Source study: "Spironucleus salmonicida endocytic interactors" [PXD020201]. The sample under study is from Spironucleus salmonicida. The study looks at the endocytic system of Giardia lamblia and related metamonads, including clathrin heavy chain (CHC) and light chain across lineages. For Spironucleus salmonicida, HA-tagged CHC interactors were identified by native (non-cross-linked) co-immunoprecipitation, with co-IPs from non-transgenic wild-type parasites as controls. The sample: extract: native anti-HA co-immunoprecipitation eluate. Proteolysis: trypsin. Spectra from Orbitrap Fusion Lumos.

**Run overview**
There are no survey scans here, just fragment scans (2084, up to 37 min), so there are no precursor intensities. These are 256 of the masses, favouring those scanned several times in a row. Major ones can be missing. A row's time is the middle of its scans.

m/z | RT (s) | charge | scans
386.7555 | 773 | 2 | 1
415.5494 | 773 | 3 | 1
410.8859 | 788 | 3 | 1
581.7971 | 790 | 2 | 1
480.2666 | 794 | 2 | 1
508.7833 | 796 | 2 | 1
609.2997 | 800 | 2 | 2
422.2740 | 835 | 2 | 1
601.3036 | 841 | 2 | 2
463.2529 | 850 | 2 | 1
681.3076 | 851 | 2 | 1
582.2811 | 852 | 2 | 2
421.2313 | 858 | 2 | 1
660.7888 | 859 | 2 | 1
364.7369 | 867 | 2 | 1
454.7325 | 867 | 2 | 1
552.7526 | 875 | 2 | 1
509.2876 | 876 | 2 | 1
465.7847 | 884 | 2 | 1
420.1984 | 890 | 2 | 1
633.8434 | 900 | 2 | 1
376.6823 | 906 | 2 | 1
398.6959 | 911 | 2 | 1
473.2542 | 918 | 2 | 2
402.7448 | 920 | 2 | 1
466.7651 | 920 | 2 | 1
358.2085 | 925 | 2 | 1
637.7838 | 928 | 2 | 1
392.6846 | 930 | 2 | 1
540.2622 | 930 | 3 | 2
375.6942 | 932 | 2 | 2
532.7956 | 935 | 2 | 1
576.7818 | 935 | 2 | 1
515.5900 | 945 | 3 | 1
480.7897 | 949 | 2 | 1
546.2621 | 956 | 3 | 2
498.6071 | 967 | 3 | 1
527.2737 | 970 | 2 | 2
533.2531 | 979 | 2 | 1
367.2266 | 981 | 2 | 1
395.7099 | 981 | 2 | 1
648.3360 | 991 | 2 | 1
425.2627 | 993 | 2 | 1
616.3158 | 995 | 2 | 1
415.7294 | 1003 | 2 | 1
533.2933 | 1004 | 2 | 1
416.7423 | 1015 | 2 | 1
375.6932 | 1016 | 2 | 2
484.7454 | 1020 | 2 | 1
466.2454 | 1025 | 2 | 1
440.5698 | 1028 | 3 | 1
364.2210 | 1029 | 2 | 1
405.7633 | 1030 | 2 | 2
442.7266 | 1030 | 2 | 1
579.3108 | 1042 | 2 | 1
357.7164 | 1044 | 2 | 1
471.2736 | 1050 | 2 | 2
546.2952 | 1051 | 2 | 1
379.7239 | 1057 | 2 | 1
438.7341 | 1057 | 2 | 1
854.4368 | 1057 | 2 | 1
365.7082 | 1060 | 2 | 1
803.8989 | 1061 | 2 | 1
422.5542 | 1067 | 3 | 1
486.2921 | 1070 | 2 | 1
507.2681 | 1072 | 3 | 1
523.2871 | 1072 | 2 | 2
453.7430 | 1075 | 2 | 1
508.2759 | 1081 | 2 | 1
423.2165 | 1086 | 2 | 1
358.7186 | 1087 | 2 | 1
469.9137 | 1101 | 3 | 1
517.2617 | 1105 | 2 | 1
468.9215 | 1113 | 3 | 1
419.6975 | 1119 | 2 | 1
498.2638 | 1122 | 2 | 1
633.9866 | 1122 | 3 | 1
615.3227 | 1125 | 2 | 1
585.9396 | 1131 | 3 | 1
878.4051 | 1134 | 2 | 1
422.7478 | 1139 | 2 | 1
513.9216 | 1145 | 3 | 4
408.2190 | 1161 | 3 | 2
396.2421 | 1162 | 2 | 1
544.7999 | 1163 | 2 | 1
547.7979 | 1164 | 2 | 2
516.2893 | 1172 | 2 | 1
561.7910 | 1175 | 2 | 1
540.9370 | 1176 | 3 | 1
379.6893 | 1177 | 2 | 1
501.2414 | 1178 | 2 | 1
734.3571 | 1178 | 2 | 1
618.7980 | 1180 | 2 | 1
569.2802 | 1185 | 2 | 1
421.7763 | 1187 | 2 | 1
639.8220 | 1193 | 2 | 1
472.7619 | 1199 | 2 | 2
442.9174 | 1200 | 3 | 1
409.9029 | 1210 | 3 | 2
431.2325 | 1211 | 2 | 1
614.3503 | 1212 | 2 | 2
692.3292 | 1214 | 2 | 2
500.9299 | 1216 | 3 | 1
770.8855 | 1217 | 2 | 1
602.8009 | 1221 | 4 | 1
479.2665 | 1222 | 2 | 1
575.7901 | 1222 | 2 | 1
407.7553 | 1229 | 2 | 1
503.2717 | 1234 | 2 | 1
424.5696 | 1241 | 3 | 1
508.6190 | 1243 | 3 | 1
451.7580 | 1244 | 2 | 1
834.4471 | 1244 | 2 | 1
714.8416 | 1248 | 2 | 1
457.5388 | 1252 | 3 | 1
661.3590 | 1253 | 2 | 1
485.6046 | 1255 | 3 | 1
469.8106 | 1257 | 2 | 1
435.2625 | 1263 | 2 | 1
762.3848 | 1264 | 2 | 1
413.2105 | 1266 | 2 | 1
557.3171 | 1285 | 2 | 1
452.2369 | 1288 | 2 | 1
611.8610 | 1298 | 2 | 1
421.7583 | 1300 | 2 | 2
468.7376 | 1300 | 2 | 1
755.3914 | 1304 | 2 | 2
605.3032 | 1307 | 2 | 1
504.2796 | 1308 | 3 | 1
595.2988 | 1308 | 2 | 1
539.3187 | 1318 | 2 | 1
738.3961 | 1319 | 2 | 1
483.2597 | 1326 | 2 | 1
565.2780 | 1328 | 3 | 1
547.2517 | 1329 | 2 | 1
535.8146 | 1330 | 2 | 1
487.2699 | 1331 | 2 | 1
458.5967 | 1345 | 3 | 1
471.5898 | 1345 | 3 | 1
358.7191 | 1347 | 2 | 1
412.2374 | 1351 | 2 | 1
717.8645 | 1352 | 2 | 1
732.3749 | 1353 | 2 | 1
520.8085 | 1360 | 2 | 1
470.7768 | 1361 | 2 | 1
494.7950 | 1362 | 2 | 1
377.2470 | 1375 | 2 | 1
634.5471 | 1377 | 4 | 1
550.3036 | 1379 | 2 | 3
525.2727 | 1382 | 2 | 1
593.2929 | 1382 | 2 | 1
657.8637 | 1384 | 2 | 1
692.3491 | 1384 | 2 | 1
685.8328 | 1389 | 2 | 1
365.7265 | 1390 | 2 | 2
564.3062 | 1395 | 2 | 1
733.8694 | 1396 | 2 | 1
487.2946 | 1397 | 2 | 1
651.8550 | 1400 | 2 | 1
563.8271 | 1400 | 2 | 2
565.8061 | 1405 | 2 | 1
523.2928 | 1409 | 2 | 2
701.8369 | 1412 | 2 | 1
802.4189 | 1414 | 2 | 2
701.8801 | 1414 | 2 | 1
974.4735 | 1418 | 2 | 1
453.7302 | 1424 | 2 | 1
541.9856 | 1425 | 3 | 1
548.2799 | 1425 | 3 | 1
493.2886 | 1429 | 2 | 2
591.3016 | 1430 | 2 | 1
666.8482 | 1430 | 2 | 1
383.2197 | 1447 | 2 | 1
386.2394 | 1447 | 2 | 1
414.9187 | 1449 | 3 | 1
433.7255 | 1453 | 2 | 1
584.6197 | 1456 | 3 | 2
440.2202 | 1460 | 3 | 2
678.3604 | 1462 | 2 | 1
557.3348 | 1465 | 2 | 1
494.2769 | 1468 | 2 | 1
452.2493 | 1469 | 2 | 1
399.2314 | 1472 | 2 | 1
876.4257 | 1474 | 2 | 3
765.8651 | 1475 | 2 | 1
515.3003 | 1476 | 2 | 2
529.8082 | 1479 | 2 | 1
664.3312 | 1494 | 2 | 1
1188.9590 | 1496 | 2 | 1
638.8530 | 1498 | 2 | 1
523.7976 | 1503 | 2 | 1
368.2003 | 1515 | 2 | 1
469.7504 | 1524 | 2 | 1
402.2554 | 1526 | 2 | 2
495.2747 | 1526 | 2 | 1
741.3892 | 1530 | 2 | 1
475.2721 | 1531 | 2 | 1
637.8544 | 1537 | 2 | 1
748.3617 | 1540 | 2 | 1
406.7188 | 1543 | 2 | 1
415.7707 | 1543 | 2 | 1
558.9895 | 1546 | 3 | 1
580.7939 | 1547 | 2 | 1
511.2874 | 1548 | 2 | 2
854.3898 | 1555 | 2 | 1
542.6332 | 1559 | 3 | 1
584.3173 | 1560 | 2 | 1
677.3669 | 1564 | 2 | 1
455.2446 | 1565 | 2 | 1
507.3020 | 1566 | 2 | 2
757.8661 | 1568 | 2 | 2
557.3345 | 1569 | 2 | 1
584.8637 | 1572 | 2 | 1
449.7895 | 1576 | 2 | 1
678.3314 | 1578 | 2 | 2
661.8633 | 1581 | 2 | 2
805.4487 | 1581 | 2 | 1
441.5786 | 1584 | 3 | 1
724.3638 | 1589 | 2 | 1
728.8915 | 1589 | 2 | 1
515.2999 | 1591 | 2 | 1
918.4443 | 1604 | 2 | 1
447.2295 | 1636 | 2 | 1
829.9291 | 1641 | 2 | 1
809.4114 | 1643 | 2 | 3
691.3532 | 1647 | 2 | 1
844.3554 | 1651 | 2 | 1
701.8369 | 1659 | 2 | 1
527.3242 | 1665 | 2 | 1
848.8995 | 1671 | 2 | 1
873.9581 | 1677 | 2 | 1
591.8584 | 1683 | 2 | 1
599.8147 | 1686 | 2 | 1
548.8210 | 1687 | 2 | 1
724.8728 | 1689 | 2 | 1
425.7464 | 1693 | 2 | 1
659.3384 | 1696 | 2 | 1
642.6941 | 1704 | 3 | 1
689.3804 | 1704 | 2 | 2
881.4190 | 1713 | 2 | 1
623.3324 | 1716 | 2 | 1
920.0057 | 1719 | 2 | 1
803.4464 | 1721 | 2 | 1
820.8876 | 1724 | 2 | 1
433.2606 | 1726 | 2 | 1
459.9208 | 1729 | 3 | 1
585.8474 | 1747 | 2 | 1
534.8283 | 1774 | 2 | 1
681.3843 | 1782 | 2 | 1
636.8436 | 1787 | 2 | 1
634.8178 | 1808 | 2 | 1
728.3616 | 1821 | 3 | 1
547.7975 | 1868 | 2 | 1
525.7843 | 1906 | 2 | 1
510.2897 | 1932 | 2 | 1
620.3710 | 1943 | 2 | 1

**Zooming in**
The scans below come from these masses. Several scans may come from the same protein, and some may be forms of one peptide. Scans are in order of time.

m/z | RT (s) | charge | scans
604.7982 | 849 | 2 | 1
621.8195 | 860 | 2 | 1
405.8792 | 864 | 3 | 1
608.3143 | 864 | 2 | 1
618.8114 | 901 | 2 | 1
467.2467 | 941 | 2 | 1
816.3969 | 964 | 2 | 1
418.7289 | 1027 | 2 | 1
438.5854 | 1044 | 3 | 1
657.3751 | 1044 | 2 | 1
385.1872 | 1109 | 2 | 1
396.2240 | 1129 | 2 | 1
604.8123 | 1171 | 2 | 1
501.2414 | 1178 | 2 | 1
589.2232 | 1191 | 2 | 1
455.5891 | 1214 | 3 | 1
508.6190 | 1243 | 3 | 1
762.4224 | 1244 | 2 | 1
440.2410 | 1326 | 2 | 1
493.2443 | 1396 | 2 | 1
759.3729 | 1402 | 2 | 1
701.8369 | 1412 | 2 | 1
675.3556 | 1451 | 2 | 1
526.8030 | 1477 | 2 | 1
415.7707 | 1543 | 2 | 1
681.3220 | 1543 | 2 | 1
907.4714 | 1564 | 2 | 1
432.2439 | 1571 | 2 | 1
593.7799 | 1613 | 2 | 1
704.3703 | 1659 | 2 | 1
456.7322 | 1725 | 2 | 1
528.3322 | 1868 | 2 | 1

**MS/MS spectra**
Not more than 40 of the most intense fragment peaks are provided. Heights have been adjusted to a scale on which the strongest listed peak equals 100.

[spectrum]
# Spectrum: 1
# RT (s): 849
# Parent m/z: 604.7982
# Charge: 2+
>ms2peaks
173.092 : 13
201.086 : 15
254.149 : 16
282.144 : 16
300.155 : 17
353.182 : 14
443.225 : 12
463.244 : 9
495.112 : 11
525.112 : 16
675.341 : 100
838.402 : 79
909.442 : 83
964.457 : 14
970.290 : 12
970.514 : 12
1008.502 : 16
Peaks accounted for:
ion	m/z
y(6)	675.341
y(7) +Y	838.402
y(8) +A	909.442
y(9) +V	1008.502
b(2) +EA	201.086
b(3) +V	300.155
y(4)-NH3	443.225
b(3)-H2O	282.144
b(4)-H2O	353.182
a(2)	173.092
Proposed peptide: EAVAYSQQQGK - highly likely, 90%

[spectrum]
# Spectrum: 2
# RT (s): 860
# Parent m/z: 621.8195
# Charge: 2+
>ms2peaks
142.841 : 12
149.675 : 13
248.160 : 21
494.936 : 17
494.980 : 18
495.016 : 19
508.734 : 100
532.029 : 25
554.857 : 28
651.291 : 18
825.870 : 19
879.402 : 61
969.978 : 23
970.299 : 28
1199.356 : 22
Peaks accounted for:
ion	m/z
y(2) +TK	248.160
y(6)	651.291
y(8) +EV	879.402
y(9)^2 +H	508.734
Proposed peptide: LIHEVSNSDTK - highly likely, 90%

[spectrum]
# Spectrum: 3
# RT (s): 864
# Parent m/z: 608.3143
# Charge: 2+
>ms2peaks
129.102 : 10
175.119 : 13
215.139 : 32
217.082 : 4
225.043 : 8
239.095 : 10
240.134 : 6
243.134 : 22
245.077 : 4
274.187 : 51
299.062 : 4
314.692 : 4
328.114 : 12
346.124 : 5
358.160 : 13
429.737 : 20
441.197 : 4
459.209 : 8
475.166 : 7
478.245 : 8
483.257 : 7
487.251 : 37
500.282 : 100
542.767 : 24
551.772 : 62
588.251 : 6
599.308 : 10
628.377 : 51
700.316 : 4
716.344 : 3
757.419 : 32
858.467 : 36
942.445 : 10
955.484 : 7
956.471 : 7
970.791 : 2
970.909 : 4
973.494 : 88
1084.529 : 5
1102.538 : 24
Peaks accounted for:
ion	m/z
y(1) +R	175.119
y(2) +V	274.187
y(4) +PE	500.282
y(5) +K	628.377
y(5)^2	314.692
y(6) +E	757.419
y(7) +T	858.467
y(7)^2	429.737
y(8) +D	973.494
y(8)^2	487.251
y(9) +E	1102.538
y(9)^2	551.772
b(2) +IE	243.134
b(3) +D	358.160
b(4) +T	459.209
b(5) +E	588.251
b(6) +K	716.344
b(8) +PE	942.445
y(4)-NH3	483.257
y(8)-H2O	955.484
y(8)-NH3	956.471
y(8)-H2O^2	478.245
y(9)-H2O	1084.529
y(9)-H2O^2	542.767
b(4)-H2O	441.197
a(2)	215.139
prec-H2O^2	599.308
int. DT	217.082
int. ED	245.077
int. EDT-H2O	328.114
int. EDT	346.124
int. EDTE	475.166
Proposed peptide: IEDTEKPEVR - almost certain, 99%

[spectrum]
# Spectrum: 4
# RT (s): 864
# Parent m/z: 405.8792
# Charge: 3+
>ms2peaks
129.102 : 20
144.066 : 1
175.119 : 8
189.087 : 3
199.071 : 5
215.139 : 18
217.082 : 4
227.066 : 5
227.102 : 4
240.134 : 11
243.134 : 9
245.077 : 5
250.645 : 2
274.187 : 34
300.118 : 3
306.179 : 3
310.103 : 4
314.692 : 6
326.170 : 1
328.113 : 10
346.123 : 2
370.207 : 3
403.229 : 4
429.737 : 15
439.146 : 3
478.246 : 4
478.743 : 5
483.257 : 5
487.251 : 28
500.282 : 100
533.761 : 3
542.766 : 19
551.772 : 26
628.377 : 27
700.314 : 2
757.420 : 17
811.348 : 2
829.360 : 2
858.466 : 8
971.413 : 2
The same neutral mass as scan 3, at another charge and at about the same time. Recurring here: that scan's y(4), y(5), y(5)^2, y(6), y(7), y(7)^2, y(8)^2 and y(9)^2.
Peaks accounted for:
ion	m/z
y(1) +R	175.119
y(2) +V	274.187
y(3) +E	403.229
y(4) +P	500.282
y(4)^2	250.645
y(5) +K	628.377
y(5)^2	314.692
y(6) +E	757.420
y(7) +T	858.466
y(7)^2	429.737
y(8)^2 +D	487.251
y(9)^2 +E	551.772
b(2) +IE	243.134
y(4)-NH3	483.257
y(5)-NH3^2	306.179
y(6)-H2O^2	370.207
y(8)-H2O^2	478.246
y(9)-H2O^2	542.766
a(2)	215.139
int. DT-CO	189.087
int. DT-H2O	199.071
int. DT	217.082
int. ED-H2O	227.066
int. PE	227.102
int. ED	245.077
int. PEV	326.170
int. EDT-H2O	328.113
int. EDT	346.123
y(8)-H2O^2 13C	478.743
Proposed peptide: IEDTEKPEVR - almost certain, 99%

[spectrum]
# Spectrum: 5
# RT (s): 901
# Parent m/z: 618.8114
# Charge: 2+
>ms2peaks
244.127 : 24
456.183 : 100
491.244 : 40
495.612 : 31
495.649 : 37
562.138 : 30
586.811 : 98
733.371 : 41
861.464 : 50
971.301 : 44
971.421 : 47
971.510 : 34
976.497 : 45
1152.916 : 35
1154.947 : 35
Peaks accounted for:
ion	m/z
y(4)	491.244
y(6) +LE	733.371
y(7) +K	861.464
y(8) +D	976.497
prec-CH4SO^2	586.811
Proposed peptide: M[Oxidation]LDKLESQEK - highly likely, 90%

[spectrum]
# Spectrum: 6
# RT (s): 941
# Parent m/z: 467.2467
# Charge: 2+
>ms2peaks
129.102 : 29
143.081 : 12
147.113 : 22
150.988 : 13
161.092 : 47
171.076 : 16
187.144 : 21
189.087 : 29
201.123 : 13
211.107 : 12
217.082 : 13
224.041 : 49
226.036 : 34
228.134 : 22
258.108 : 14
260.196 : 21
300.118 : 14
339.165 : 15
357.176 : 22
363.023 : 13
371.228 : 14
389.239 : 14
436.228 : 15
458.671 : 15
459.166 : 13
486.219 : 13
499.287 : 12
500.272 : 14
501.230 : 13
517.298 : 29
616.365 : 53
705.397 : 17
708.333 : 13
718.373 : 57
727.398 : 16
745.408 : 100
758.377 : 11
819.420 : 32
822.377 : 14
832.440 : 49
Peaks accounted for:
ion	m/z
y(1) +K	147.113
y(2) +I	260.196
y(3) +E	389.239
y(4) +Q	517.298
y(5) +V	616.365
y(6) +E	745.408
y(7) +S	832.440
b(2) +TS	189.087
y(1)-H2O	129.102
y(3)-H2O	371.228
y(4)-H2O	499.287
y(4)-NH3	500.272
y(6)-H2O	727.398
b(2)-H2O	171.076
b(3)-H2O	300.118
a(2)	161.092
int. SE	217.082
int. VQ	228.134
int. QE	258.108
int. EVQ-H2O	339.165
int. EVQ	357.176
int. EVQE	486.219
Proposed peptide: TSEVQEIK - almost certain, 99%

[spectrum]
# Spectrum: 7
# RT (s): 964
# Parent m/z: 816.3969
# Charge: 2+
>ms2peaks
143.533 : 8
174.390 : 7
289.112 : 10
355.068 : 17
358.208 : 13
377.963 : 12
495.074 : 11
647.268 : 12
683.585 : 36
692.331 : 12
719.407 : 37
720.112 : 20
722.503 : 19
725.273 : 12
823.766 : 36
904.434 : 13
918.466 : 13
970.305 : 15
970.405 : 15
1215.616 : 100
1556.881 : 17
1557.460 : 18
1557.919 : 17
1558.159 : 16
Peaks accounted for:
ion	m/z
y(3) +PNK	358.208
y(8)	904.434
y(11) +PTI	1215.616
b(3) +SNS	289.112
Proposed peptide: SNSQPTITNTETPNK - highly likely, 90%

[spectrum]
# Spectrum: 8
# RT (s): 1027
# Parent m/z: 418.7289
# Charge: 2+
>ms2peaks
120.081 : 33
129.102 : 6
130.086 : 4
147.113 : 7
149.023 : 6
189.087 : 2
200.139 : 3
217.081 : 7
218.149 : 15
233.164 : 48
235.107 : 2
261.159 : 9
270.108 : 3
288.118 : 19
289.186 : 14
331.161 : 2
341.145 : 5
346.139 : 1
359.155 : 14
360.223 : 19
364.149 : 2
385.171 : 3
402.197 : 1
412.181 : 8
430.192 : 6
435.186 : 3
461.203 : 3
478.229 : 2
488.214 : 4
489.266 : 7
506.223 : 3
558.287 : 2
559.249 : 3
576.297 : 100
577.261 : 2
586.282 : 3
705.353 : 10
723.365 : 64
Peaks accounted for:
ion	m/z
y(1) +K	147.113
y(2) +A	218.149
y(3) +A	289.186
y(4) +A	360.223
y(5) +E	489.266
y(6) +S	576.297
y(7) +F	723.365
b(2) +IF	261.159
y(1)-H2O	129.102
y(1)-NH3	130.086
y(2)-H2O	200.139
y(6)-H2O	558.287
y(7)-H2O	705.353
a(2)	233.164
int. SE-CO	189.087
int. SE	217.081
int. FS	235.107
int. SEA-H2O	270.108
int. SEA	288.118
int. FSE-H2O	346.139
int. SEAA	359.155
int. FSE	364.149
int. FSEA	435.186
F immonium	120.081
Proposed peptide: IFSEAAAK - almost certain, 99%

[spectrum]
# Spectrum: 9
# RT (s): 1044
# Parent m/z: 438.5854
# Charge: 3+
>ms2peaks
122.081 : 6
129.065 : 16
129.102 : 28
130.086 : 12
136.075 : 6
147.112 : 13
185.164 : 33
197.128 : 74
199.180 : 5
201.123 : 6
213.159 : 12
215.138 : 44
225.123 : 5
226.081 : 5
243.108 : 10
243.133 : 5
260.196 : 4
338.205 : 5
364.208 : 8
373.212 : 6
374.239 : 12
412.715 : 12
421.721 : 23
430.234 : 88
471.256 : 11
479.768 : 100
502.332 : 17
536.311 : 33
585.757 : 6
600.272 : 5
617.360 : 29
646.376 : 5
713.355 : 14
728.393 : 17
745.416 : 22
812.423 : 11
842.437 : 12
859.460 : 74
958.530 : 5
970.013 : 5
Peaks accounted for:
ion	m/z
y(1) +K	147.112
y(2) +I	260.196
y(3) +N	374.239
y(4) +K	502.332
y(5) +D	617.360
y(6) +Q	745.416
y(6)^2	373.212
y(7) +N	859.460
y(7)^2	430.234
y(8) +V	958.530
y(8)^2	479.768
y(9)^2 +I	536.311
b(2) +EI	243.133
y(1)-H2O	129.102
y(1)-NH3	130.086
y(6)-NH3	728.393
y(6)-H2O^2	364.208
y(7)-NH3	842.437
y(7)-NH3^2	421.721
y(8)-NH3^2	471.256
b(2)-H2O	225.123
b(3)-H2O	338.205
a(2)	215.138
int. IV-CO	185.164
int. IV	213.159
int. NQ	243.108
Proposed peptide: EIIVNQDKNIK - almost certain, 99%

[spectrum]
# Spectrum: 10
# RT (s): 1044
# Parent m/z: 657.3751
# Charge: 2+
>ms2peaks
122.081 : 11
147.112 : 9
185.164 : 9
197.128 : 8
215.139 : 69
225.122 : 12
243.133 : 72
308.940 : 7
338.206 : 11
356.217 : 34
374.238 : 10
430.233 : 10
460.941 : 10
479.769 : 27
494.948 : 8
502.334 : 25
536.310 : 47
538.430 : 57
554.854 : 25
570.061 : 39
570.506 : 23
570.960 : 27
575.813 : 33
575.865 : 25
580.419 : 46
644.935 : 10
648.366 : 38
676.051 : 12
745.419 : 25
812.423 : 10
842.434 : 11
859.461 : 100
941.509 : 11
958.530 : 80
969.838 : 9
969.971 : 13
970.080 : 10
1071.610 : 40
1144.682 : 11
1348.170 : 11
The same neutral mass as scan 9, in a different charge state and at about the same time. The peaks in common include that scan's y(3), y(4), y(6), y(7), y(7)^2, y(8), y(8)^2 and y(9)^2.
Peaks accounted for:
ion	m/z
y(1) +K	147.112
y(3) +NI	374.238
y(4) +K	502.334
y(6) +QD	745.419
y(7) +N	859.461
y(7)^2	430.233
y(8) +V	958.530
y(8)^2	479.769
y(9) +I	1071.610
y(9)^2	536.310
b(2) +EI	243.133
b(3) +I	356.217
y(7)-NH3	842.434
y(8)-NH3	941.509
b(2)-H2O	225.122
b(3)-H2O	338.206
b(10)-NH3^2	575.813
a(2)	215.139
prec-H2O^2	648.366
Proposed peptide: EIIVNQDKNIK - almost certain, 99%

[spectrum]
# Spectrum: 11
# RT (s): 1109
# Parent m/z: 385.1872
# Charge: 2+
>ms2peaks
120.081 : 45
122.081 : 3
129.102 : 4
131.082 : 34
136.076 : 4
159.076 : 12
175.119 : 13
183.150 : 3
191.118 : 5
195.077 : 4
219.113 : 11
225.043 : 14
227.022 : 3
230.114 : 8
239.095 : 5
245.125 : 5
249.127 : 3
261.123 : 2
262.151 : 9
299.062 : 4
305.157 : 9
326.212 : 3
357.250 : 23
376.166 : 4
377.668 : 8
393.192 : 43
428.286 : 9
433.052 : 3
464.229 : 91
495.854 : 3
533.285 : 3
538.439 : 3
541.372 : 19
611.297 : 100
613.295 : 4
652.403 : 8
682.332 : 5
Peaks accounted for:
ion	m/z
y(1) +R	175.119
y(2) +S	262.151
y(3) +M	393.192
y(4) +A	464.229
y(5) +F	611.297
y(6) +A	682.332
b(2) +SA	159.076
y(2)-NH3	245.125
y(3)-NH3	376.166
a(2)	131.082
int. AF-CO	191.118
int. AF	219.113
F immonium	120.081
Proposed peptide: SAFAMSR - almost certain, 99%

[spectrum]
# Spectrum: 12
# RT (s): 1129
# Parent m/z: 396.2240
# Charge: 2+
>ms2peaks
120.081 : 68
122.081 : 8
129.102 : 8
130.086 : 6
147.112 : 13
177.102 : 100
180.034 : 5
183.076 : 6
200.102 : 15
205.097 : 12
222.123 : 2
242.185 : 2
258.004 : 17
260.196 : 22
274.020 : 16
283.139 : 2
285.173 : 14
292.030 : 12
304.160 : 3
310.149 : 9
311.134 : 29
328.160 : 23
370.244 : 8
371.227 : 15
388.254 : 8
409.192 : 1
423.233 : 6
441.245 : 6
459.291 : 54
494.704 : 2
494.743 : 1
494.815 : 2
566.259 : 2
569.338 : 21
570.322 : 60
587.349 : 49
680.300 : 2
Peaks accounted for:
ion	m/z
y(1) +K	147.112
y(2) +L	260.196
y(3) +Q	388.254
y(4) +A	459.291
y(5) +Q	587.349
b(2) +GF	205.097
y(1)-H2O	129.102
y(1)-NH3	130.086
y(2)-H2O	242.185
y(3)-H2O	370.244
y(3)-NH3	371.227
y(5)-NH3	570.322
a(2)	177.102
int. QA	200.102
int. QAQ	328.160
int. QAQL	441.245
F immonium	120.081
Proposed peptide: GFQAQLK - almost certain, 99%

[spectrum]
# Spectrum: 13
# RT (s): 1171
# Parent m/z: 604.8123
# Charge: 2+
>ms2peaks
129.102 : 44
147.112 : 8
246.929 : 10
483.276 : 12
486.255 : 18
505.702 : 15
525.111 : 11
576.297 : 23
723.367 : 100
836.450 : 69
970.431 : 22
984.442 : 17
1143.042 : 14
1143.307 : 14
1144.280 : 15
Relative to scan 8, this peptide measures about 372.17 Da heavier. The peaks in common include that scan's y(1), y(6) and y(7).
Peaks accounted for:
ion	m/z
y(1) +K	147.112
y(6)	576.297
y(7) +F	723.367
y(8) +I	836.450
b(4)	486.255
y(1)-H2O	129.102
Proposed peptide: DEKIFSEAAAK - highly likely, 90%

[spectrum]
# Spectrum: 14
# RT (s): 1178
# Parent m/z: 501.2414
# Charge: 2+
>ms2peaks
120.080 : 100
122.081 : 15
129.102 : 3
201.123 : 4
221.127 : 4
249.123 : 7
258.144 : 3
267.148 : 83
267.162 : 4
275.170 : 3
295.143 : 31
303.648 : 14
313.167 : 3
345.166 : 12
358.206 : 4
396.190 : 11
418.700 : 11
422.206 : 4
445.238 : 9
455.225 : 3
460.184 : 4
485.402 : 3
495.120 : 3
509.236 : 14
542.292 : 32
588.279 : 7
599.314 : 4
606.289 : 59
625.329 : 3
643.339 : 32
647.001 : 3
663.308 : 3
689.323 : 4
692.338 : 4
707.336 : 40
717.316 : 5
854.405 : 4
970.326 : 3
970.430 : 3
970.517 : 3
Peaks accounted for:
ion	m/z
y(2) +QK	275.170
y(3) +M[Oxidation]	422.206
y(4) +S	509.236
y(5) +P	606.289
y(5)^2	303.648
y(6) +T	707.336
y(7) +F	854.405
b(2) +FF	295.143
b(3) +T	396.190
y(1)-H2O	129.102
y(2)-NH3	258.144
y(3)-CH4SO	358.206
y(4)-CH4SO	445.238
y(5)-CH4SO	542.292
y(5)-H2O	588.279
y(6)-CH4SO	643.339
y(6)-H2O	689.323
y(6)-H2O^2	345.166
y(7)-H2O^2	418.700
b(6)-CH4SO	663.308
a(2)	267.148
int. FT-CO	221.127
int. FT	249.123
int. PSM[Oxidation]Q	460.184
F immonium	120.080
Proposed peptide: FFTPSM[Oxidation]QK - almost certain, 99%

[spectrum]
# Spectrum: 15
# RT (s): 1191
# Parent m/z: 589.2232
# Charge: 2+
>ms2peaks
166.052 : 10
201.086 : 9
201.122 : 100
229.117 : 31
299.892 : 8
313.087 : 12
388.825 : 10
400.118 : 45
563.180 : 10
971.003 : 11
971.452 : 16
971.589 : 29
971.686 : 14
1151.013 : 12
Peaks accounted for:
ion	m/z
y(1) +M[Oxidation]	166.052
y(2) +M[Oxidation]	313.087
y(3) +S	400.118
y(4) +Y	563.180
b(2) +DI	229.117
a(2)	201.122
int. AE	201.086
Proposed peptide: DIAEDAYSM[Oxidation]M[Oxidation] - almost certain, 99%

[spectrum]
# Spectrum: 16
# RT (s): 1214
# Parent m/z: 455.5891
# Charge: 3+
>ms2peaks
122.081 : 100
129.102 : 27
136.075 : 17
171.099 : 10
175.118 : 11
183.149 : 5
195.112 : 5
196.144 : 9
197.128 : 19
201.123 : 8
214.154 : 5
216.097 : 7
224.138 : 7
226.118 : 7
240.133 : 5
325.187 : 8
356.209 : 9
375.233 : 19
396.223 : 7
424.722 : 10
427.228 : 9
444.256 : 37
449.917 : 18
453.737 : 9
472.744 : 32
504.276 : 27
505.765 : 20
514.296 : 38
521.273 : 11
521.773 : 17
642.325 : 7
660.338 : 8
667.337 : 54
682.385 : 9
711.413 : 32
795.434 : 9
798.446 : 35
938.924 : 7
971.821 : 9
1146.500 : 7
Peaks accounted for:
ion	m/z
y(1) +R	175.118
y(3) +IS	375.233
y(4) +E	504.276
y(5) +Y	667.337
y(6) +K	795.434
y(8)^2 +SQ	505.765
y(7)-NH3^2	453.737
b(2)-H2O	224.138
a(2)	214.154
prec-NH3^3	449.917
Y immonium	136.075
Proposed peptide: QILSQKYEISR - almost certain, 99%

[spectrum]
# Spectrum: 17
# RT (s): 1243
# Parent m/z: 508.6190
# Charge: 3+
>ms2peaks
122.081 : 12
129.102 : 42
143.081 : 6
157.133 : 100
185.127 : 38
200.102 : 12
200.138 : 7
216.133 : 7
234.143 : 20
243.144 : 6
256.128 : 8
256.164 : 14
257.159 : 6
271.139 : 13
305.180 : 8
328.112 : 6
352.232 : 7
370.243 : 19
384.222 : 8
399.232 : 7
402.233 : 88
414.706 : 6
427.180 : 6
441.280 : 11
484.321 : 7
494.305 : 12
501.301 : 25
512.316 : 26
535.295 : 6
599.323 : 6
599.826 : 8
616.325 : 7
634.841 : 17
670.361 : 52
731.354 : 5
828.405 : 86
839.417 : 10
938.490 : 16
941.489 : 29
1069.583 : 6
Peaks accounted for:
ion	m/z
y(2) +SK	234.143
y(3) +A	305.180
y(4) +P	402.233
y(5) +V	501.301
y(6) +D	616.325
y(7) +D	731.354
y(8) +P	828.405
y(8)^2	414.706
y(9) +L	941.489
y(10) +K	1069.583
y(10)^2	535.295
y(12)^2 +GA	599.323
y(13)^2 +A	634.841
y(14)^2 +A	670.361
b(2) +AI	185.127
b(3) +A	256.164
b(5) +AG	384.222
y(1)-H2O	129.102
y(2)-H2O	216.133
a(2)	157.133
int. AA	143.081
int. AAG	200.102
int. AK	200.138
int. PAS	256.128
int. GAK	257.159
int. AAGA	271.139
int. PDD	328.112
int. GAKL	370.243
int. PDDV	427.180
y(12)^2 13C	599.826
Proposed peptide: AIAAGAKLPDDVPASK - almost certain, 99%

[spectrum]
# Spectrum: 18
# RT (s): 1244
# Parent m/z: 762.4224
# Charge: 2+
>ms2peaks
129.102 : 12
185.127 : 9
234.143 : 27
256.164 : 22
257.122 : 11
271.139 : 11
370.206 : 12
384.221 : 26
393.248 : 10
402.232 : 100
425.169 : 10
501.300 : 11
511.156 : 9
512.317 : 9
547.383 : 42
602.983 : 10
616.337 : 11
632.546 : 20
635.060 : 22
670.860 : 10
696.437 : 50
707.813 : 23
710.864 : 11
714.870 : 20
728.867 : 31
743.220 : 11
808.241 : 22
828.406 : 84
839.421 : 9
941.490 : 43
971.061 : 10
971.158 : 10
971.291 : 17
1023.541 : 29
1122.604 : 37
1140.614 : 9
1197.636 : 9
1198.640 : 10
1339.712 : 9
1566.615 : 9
Same neutral mass as scan 17, at another charge and at about the same time. Shared peaks include that scan's b(2), b(3), b(5), y(2), y(4), y(5), y(8) and y(9).
Peaks accounted for:
ion	m/z
y(2) +SK	234.143
y(4) +PA	402.232
y(5) +V	501.300
y(8) +PDD	828.406
y(9) +L	941.490
y(11) +AK	1140.614
y(12) +G	1197.636
y(14) +AA	1339.712
b(2) +AI	185.127
b(3) +A	256.164
b(5) +AG	384.221
b(8) +AKL	696.437
b(11) +PDD	1023.541
b(12) +V	1122.604
y(1)-H2O	129.102
int. AAGA	271.139
y(12) 13C	1198.640
Proposed peptide: AIAAGAKLPDDVPASK - almost certain, 99%

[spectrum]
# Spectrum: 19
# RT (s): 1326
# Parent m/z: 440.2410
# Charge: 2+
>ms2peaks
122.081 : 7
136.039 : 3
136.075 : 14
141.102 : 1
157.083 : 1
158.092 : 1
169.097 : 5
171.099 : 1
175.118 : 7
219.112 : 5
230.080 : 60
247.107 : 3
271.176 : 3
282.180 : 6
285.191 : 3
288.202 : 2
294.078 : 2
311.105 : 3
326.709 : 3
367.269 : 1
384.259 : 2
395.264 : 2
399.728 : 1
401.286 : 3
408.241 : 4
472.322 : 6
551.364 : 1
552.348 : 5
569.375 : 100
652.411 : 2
Peaks accounted for:
ion	m/z
y(1) +R	175.118
y(2) +L	288.202
y(3) +I	401.286
y(4) +A	472.322
y(5) +P	569.375
y(5)^2	285.191
b(2) +YM[Oxidation]	311.105
y(1)-NH3	158.092
y(2)-NH3	271.176
y(3)-NH3	384.259
y(5)-NH3	552.348
y(6)-CH4SO	652.411
b(2)-CH4SO	247.107
prec-CH4SO^2	408.241
int. PA-CO	141.102
int. PA	169.097
int. PAI	282.180
int. PAIL	395.264
Y immonium	136.075
Proposed peptide: YM[Oxidation]PAILR - almost certain, 99%

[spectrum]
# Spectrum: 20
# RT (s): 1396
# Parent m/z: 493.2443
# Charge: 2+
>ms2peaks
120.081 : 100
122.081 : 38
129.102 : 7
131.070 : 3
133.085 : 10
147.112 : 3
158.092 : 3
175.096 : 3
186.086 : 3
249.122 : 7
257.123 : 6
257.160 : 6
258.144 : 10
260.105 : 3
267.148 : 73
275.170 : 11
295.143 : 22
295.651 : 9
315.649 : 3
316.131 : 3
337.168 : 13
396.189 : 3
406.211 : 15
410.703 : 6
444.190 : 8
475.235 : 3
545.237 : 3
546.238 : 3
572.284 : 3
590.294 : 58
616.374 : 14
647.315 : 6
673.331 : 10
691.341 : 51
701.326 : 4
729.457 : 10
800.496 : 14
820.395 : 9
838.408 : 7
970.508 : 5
Against scan 14, the neutral mass is about 15.99 Da lighter. The peaks in common include that scan's b(2), b(3) and y(2). Shifted by that mass, divided by the ion's charge: scan 14's y(3) to 406.211, y(5) to 590.294, y(5)^2 to 295.651, y(6) to 691.341, y(7) to 838.408.
Peaks accounted for:
ion	m/z
y(1) +K	147.112
y(2) +Q	275.170
y(3) +M	406.211
y(5) +PS	590.294
y(5)^2	295.651
y(6) +T	691.341
y(7) +F	838.408
b(2) +FF	295.143
b(3) +T	396.189
y(1)-H2O	129.102
y(2)-H2O	257.160
y(2)-NH3	258.144
y(5)-H2O	572.284
y(6)-H2O	673.331
y(6)-H2O^2	337.168
y(7)-H2O	820.395
y(7)-H2O^2	410.703
b(4)-H2O	475.235
a(2)	267.148
int. FT	249.122
int. MQ	260.105
int. PSM	316.131
int. PSMQ	444.190
F immonium	120.081
Proposed peptide: FFTPSMQK - almost certain, 99%
Apparently also in the isolation window: NAALTLQVR (2+), giving b(2) 186.086, b(3) 257.123, y(5) 616.374, y(6) 729.457, y(7) 800.496

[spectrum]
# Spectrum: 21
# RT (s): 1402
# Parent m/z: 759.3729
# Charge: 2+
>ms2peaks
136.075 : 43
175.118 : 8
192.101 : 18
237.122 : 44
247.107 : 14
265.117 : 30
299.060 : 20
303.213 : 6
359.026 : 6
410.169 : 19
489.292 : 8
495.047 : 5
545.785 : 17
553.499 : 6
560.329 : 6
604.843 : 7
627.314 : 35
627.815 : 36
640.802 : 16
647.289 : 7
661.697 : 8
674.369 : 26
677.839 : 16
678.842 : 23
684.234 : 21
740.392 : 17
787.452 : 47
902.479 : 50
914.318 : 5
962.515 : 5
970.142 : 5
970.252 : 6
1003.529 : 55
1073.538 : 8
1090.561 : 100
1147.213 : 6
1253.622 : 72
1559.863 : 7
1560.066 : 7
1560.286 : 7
Peaks accounted for:
ion	m/z
y(1) +R	175.118
y(2) +K	303.213
y(3) +W	489.292
y(4) +A	560.329
y(5) +N	674.369
y(6) +L	787.452
y(7) +D	902.479
y(8) +T	1003.529
y(9) +S	1090.561
y(9)^2	545.785
y(10) +Y	1253.622
y(10)^2	627.314
y(11)^2 +T	677.839
b(2) +YT	265.117
y(9)-NH3	1073.538
b(2)-H2O	247.107
b(3)-H2O	410.169
a(2)	237.122
Y immonium	136.075
y(10)^2 13C	627.815
Proposed peptide: YTYSTDLNAWKR - almost certain, 99%

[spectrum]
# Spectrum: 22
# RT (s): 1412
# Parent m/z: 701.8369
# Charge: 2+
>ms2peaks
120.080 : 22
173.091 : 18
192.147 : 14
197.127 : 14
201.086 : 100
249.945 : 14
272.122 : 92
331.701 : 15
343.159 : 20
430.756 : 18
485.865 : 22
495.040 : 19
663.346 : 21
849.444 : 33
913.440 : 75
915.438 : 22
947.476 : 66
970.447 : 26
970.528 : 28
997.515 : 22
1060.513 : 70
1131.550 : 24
Peaks accounted for:
ion	m/z
y(6)	663.346
y(8) +SY	913.440
y(9) +F	1060.513
y(10) +A	1131.550
b(2) +AE	201.086
b(3) +A	272.122
b(4) +A	343.159
y(8)-CH4SO	849.444
a(2)	173.091
F immonium	120.080
Proposed peptide: AEAAFSYNAAM[Oxidation]IK - highly likely, 90%

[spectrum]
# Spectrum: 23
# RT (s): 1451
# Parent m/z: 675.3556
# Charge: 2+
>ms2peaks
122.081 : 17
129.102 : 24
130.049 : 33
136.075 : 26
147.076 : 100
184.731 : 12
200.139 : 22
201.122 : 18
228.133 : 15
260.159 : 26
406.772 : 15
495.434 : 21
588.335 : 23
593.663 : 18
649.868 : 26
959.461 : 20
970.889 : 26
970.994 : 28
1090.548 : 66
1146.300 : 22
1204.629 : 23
Peaks accounted for:
ion	m/z
y(1) +Q	147.076
y(2) +L	260.159
b(2) +AK	200.139
b(10)	1090.548
y(1)-NH3	130.049
int. LN	228.133
Y immonium	136.075
Proposed peptide: AKALNIDYSNLQ - more likely than not, 70%

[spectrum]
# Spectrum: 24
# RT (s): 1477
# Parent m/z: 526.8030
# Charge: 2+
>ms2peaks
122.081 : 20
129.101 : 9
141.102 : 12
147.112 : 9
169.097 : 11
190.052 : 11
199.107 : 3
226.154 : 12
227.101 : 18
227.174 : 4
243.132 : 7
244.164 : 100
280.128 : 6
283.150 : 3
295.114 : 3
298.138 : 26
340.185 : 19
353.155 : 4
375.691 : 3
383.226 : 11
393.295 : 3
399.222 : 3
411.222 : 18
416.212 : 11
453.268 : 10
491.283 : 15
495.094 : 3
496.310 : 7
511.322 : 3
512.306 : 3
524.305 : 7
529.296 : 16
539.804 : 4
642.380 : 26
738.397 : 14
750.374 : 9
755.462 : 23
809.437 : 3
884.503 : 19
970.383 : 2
Peaks accounted for:
ion	m/z
y(1) +K	147.112
y(2) +P	244.164
y(4) +GD	416.212
y(5) +L	529.296
y(6) +I	642.380
y(7) +I	755.462
y(8) +E	884.503
y(9)^2 +P	491.283
b(2) +AP	169.097
b(3) +E	298.138
b(4) +I	411.222
b(5) +I	524.305
b(8) +LGD	809.437
y(1)-H2O	129.101
y(2)-H2O	226.154
b(3)-H2O	280.128
a(2)	141.102
a(4)	383.226
a(5)	496.310
int. PE-CO	199.107
int. PE	227.101
int. II	227.174
int. EI	243.132
int. PEI	340.185
int. ILGD	399.222
int. PEII	453.268
Proposed peptide: APEIILGDPK - almost certain, 99%

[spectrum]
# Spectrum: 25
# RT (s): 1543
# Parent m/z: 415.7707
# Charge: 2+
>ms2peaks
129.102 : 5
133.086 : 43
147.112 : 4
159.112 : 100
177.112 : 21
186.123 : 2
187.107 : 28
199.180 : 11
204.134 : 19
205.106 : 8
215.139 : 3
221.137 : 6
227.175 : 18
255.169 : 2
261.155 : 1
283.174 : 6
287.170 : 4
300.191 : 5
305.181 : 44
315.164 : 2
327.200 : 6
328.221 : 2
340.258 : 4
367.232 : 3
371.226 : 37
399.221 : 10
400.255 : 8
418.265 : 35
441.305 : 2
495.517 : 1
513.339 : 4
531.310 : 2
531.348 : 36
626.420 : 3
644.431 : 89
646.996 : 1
Peaks accounted for:
ion	m/z
y(1) +K	147.112
y(2) +G	204.134
y(3) +T	305.181
y(4) +L	418.265
y(5) +L	531.348
y(6) +L	644.431
b(2) +SV	187.107
b(3) +L	300.191
y(1)-H2O	129.102
y(2)-H2O	186.123
y(3)-H2O	287.170
y(4)-H2O	400.255
y(5)-H2O	513.339
y(6)-H2O	626.420
a(2)	159.112
int. LL-CO	199.180
int. LT	215.139
int. LL	227.175
int. LLT	328.221
int. LLL	340.258
int. LLLT	441.305
Proposed peptide: SVLLLTGK - almost certain, 99%

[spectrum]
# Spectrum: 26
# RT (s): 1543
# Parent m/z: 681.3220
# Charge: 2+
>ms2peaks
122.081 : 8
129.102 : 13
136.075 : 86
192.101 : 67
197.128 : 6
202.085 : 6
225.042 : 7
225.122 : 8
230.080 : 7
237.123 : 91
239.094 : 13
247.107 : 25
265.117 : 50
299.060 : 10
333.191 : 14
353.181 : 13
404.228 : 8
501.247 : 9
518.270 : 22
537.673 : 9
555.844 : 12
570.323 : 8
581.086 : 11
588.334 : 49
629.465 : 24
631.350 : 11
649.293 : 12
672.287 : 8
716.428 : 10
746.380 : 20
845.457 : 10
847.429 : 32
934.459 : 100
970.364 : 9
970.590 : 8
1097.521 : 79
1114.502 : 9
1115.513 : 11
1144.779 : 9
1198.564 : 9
Compared with scan 21, this peptide measures about 156.10 Da lighter. The peaks in common include that scan's b(2). Moved by the same mass: scan 21's y(3) to 333.191 (y(2) here), y(4) to 404.228 (y(3) here), y(5) to 518.270 (y(4) here), y(6) to 631.350 (y(5) here), y(7) to 746.380 (y(6) here).
Peaks accounted for:
ion	m/z
y(2) +WK	333.191
y(3) +A	404.228
y(4) +N	518.270
y(5) +L	631.350
y(6) +D	746.380
y(7) +T	847.429
y(8) +S	934.459
y(9) +Y	1097.521
y(10) +T	1198.564
b(2) +YT	265.117
y(1)-H2O	129.102
y(4)-NH3	501.247
b(2)-H2O	247.107
a(2)	237.123
Y immonium	136.075
Proposed peptide: YTYSTDLNAWK - almost certain, 99%

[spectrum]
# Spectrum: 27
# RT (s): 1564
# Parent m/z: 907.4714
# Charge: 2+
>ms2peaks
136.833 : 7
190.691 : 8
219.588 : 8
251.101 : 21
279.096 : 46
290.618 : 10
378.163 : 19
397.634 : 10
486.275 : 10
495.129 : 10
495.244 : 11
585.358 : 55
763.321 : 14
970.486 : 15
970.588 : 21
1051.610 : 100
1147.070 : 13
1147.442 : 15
Peaks accounted for:
ion	m/z
y(5)	585.358
y(9)	1051.610
b(2) +DY	279.096
b(3) +V	378.163
b(6) +EQQ	763.321
a(2)	251.101
Proposed peptide: DYVEQQPLQQPIDLK - highly likely, 90%

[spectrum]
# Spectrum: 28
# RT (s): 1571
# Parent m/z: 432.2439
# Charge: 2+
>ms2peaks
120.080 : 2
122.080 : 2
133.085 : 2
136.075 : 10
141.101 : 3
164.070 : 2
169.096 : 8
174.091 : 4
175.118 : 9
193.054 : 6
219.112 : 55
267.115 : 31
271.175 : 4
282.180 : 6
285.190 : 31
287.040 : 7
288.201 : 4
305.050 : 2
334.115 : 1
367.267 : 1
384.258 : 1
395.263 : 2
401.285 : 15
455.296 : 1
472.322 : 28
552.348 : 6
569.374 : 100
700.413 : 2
Against scan 19, the neutral mass is about 15.99 Da lighter. The peaks in common include scan 19's y(1), y(2), y(3), y(4), y(5) and y(5)^2.
Peaks accounted for:
ion	m/z
y(1) +R	175.118
y(2) +L	288.201
y(3) +I	401.285
y(4) +A	472.322
y(5) +P	569.374
y(5)^2	285.190
y(6) +M	700.413
y(2)-NH3	271.175
y(3)-NH3	384.258
y(4)-NH3	455.296
y(5)-NH3	552.348
a(2)	267.115
int. PA-CO	141.101
int. PA	169.096
int. PAI	282.180
int. PAIL	395.263
Y immonium	136.075
Proposed peptide: YMPAILR - almost certain, 99%

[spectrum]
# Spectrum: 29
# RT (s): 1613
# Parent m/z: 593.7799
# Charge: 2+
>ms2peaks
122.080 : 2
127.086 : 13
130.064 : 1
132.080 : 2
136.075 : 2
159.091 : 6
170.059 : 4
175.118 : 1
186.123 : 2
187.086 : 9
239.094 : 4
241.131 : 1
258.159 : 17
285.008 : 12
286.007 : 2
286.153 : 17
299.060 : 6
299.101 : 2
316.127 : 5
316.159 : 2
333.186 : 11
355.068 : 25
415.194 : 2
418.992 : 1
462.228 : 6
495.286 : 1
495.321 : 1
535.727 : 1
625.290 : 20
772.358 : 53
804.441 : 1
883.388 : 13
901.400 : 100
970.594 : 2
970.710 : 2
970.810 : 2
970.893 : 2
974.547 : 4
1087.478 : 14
Peaks accounted for:
ion	m/z
y(1) +R	175.118
y(3) +GT	333.186
y(4) +E	462.228
y(5) +Y	625.290
y(6) +F	772.358
y(7) +E	901.400
y(8) +W	1087.478
b(2) +VW	286.153
b(3) +E	415.194
y(3)-NH3	316.159
y(7)-H2O	883.388
y(8)-NH3^2	535.727
a(2)	258.159
int. WE	316.127
Y immonium	136.075
W immonium	159.091
Proposed peptide: VWEFYEGTR - almost certain, 99%

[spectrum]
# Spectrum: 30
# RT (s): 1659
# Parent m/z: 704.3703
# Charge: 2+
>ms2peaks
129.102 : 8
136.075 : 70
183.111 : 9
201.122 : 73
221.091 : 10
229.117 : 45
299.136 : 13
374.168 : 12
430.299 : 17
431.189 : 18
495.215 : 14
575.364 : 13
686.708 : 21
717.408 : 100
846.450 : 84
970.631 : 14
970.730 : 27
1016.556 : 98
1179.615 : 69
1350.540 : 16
Peaks accounted for:
ion	m/z
y(4)	430.299
y(7) +GTE	717.408
y(8) +E	846.450
y(10) +GL	1016.556
y(11) +Y	1179.615
b(2) +EV	229.117
y(1)-H2O	129.102
b(3)-H2O	374.168
b(4)-H2O	431.189
a(2)	201.122
int. YG	221.091
Y immonium	136.075
Proposed peptide: EVYGLEGTEGLIK - highly likely, 90%

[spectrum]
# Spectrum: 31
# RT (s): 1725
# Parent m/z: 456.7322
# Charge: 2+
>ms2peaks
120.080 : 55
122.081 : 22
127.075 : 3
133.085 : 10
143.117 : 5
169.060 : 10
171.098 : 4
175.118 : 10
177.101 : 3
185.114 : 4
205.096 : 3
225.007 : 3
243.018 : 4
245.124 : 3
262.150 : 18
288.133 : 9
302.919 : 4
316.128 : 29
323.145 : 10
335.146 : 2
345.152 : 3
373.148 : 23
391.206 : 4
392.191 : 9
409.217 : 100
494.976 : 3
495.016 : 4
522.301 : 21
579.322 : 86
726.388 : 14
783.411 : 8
Peaks accounted for:
ion	m/z
y(1) +R	175.118
y(2) +S	262.150
y(3) +F	409.217
y(4) +I	522.301
y(5) +G	579.322
y(6) +F	726.388
y(7) +G	783.411
y(2)-NH3	245.124
y(3)-H2O	391.206
y(3)-NH3	392.191
b(2)-H2O	169.060
b(3)-H2O	316.128
b(4)-H2O	373.148
int. GF-CO	177.101
int. GF	205.096
F immonium	120.080
Proposed peptide: EGFGIFSR - almost certain, 99%

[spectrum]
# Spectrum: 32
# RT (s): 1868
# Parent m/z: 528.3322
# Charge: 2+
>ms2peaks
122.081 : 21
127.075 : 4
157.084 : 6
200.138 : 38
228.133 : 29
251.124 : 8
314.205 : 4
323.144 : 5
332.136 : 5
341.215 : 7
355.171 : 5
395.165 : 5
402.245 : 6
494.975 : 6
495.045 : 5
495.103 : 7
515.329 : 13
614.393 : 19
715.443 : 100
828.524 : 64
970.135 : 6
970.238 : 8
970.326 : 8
Peaks accounted for:
ion	m/z
y(3) +VQR	402.245
y(4) +L	515.329
y(5) +V	614.393
y(6) +T	715.443
y(7) +I	828.524
b(2) +NL	228.133
b(3) +I	341.215
a(2)	200.138
int. ITV	314.205
Proposed peptide: NLITVLVQR - almost certain, 99%

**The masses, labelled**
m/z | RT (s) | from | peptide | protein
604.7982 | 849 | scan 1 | EAVAYSQQQGK | PPPDE peptidase domain-containing protein (V6LK54)
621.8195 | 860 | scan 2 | LIHEVSNSDTK | Mitogen-activated protein kinase (V6LZJ2)
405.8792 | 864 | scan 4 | IEDTEKPEVR | Elongation factor 1-gamma (V6LQ48)
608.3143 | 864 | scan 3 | IEDTEKPEVR | Elongation factor 1-gamma (V6LQ48)
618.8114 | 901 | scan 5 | M[Oxidation]LDKLESQEK | cAMP-dependent protein kinase regulatory chain (V6LYX1)
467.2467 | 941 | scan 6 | TSEVQEIK | cAMP-dependent protein kinase regulatory chain (V6LYX1)
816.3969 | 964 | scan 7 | SNSQPTITNTETPNK | PPPDE peptidase domain-containing protein (V6LK54)
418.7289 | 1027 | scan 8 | IFSEAAAK | Elongation factor 1-gamma (V6LQ48)
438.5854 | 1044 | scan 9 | EIIVNQDKNIK | PPPDE peptidase domain-containing protein (V6LK54)
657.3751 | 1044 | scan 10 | EIIVNQDKNIK | PPPDE peptidase domain-containing protein (V6LK54)
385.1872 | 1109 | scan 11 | SAFAMSR | PPPDE peptidase domain-containing protein (V6LK54)
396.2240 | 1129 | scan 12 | GFQAQLK | Alcohol dehydrogenase (V6LUY4)
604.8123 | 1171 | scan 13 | DEKIFSEAAAK | Elongation factor 1-gamma (V6LQ48)
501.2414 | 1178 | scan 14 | FFTPSM[Oxidation]QK | PPPDE peptidase domain-containing protein (V6LK54)
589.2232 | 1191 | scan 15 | DIAEDAYSM[Oxidation]M[Oxidation] | Alcohol dehydrogenase (V6LUY4)
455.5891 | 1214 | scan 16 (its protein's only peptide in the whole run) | QILSQKYEISR | Uncharacterized protein (V6LKG1) (rests on one peptide)
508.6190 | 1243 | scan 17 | AIAAGAKLPDDVPASK | Alcohol dehydrogenase (V6LUY4)
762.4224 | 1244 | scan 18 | AIAAGAKLPDDVPASK | Alcohol dehydrogenase (V6LUY4)
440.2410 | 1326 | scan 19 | YM[Oxidation]PAILR | Elongation factor 1-gamma (V6LQ48)
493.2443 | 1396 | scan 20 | FFTPSMQK | PPPDE peptidase domain-containing protein (V6LK54)
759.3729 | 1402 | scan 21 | YTYSTDLNAWKR | Elongation factor 1-gamma (V6LQ48)
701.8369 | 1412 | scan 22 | AEAAFSYNAAM[Oxidation]IK | Alcohol dehydrogenase (V6LUY4)
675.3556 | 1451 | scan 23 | AKALNIDYSNLQ (uncertain) | Mitogen-activated protein kinase (V6LZJ2), if the peptide is right
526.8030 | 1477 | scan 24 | APEIILGDPK | Mitogen-activated protein kinase (V6LZJ2)
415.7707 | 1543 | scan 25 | SVLLLTGK | Alcohol dehydrogenase (V6LUY4)
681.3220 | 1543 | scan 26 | YTYSTDLNAWK | Elongation factor 1-gamma (V6LQ48)
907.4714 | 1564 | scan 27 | DYVEQQPLQQPIDLK | Mitogen-activated protein kinase (V6LZJ2)
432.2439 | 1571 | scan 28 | YMPAILR | Elongation factor 1-gamma (V6LQ48)
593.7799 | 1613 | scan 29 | VWEFYEGTR | Alcohol dehydrogenase (V6LUY4)
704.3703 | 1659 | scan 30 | EVYGLEGTEGLIK | Alcohol dehydrogenase (V6LUY4)
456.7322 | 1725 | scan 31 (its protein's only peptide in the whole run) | EGFGIFSR | Uncharacterized protein (V6LKW3) (rests on one peptide)
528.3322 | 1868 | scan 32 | NLITVLVQR | Elongation factor 1-gamma (V6LQ48)

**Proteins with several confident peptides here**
- Scans 1, 7, 9, 10, 11, 14 and 20: 5 peptides of PPPDE peptidase domain-containing protein (SS50377_14950, V6LK54). These scans cover residues 146-160, 291-301, 307-321 and 332-342 of its 413 residues.
- Scans 2, 24 and 27: 3 peptides of Mitogen-activated protein kinase (SS50377_10374, V6LZJ2). These scans cover residues 169-179, 191-200 and 258-272 of its 374 residues. Scan 23 may belong here too.
- Scans 3, 4, 8, 13, 19, 21, 26, 28 and 32: 7 peptides of Elongation factor 1-gamma (SS50377_14411, V6LQ48). These scans cover residues 48-54, 99-109, 216-227, 275-283 and 341-350 of its 384 residues.
- Scans 5 and 6: 2 peptides of cAMP-dependent protein kinase regulatory chain (SS50377_10222, V6LYX1). These scans cover residues 215-222 and 230-239 of its 361 residues.
- Scans 12, 15, 17, 18, 22, 25, 29 and 30: 7 peptides of Alcohol dehydrogenase (SS50377_11392, V6LUY4). These scans cover residues 33-40, 107-131, 218-230, 322-341 and 386-395 of its 395 residues.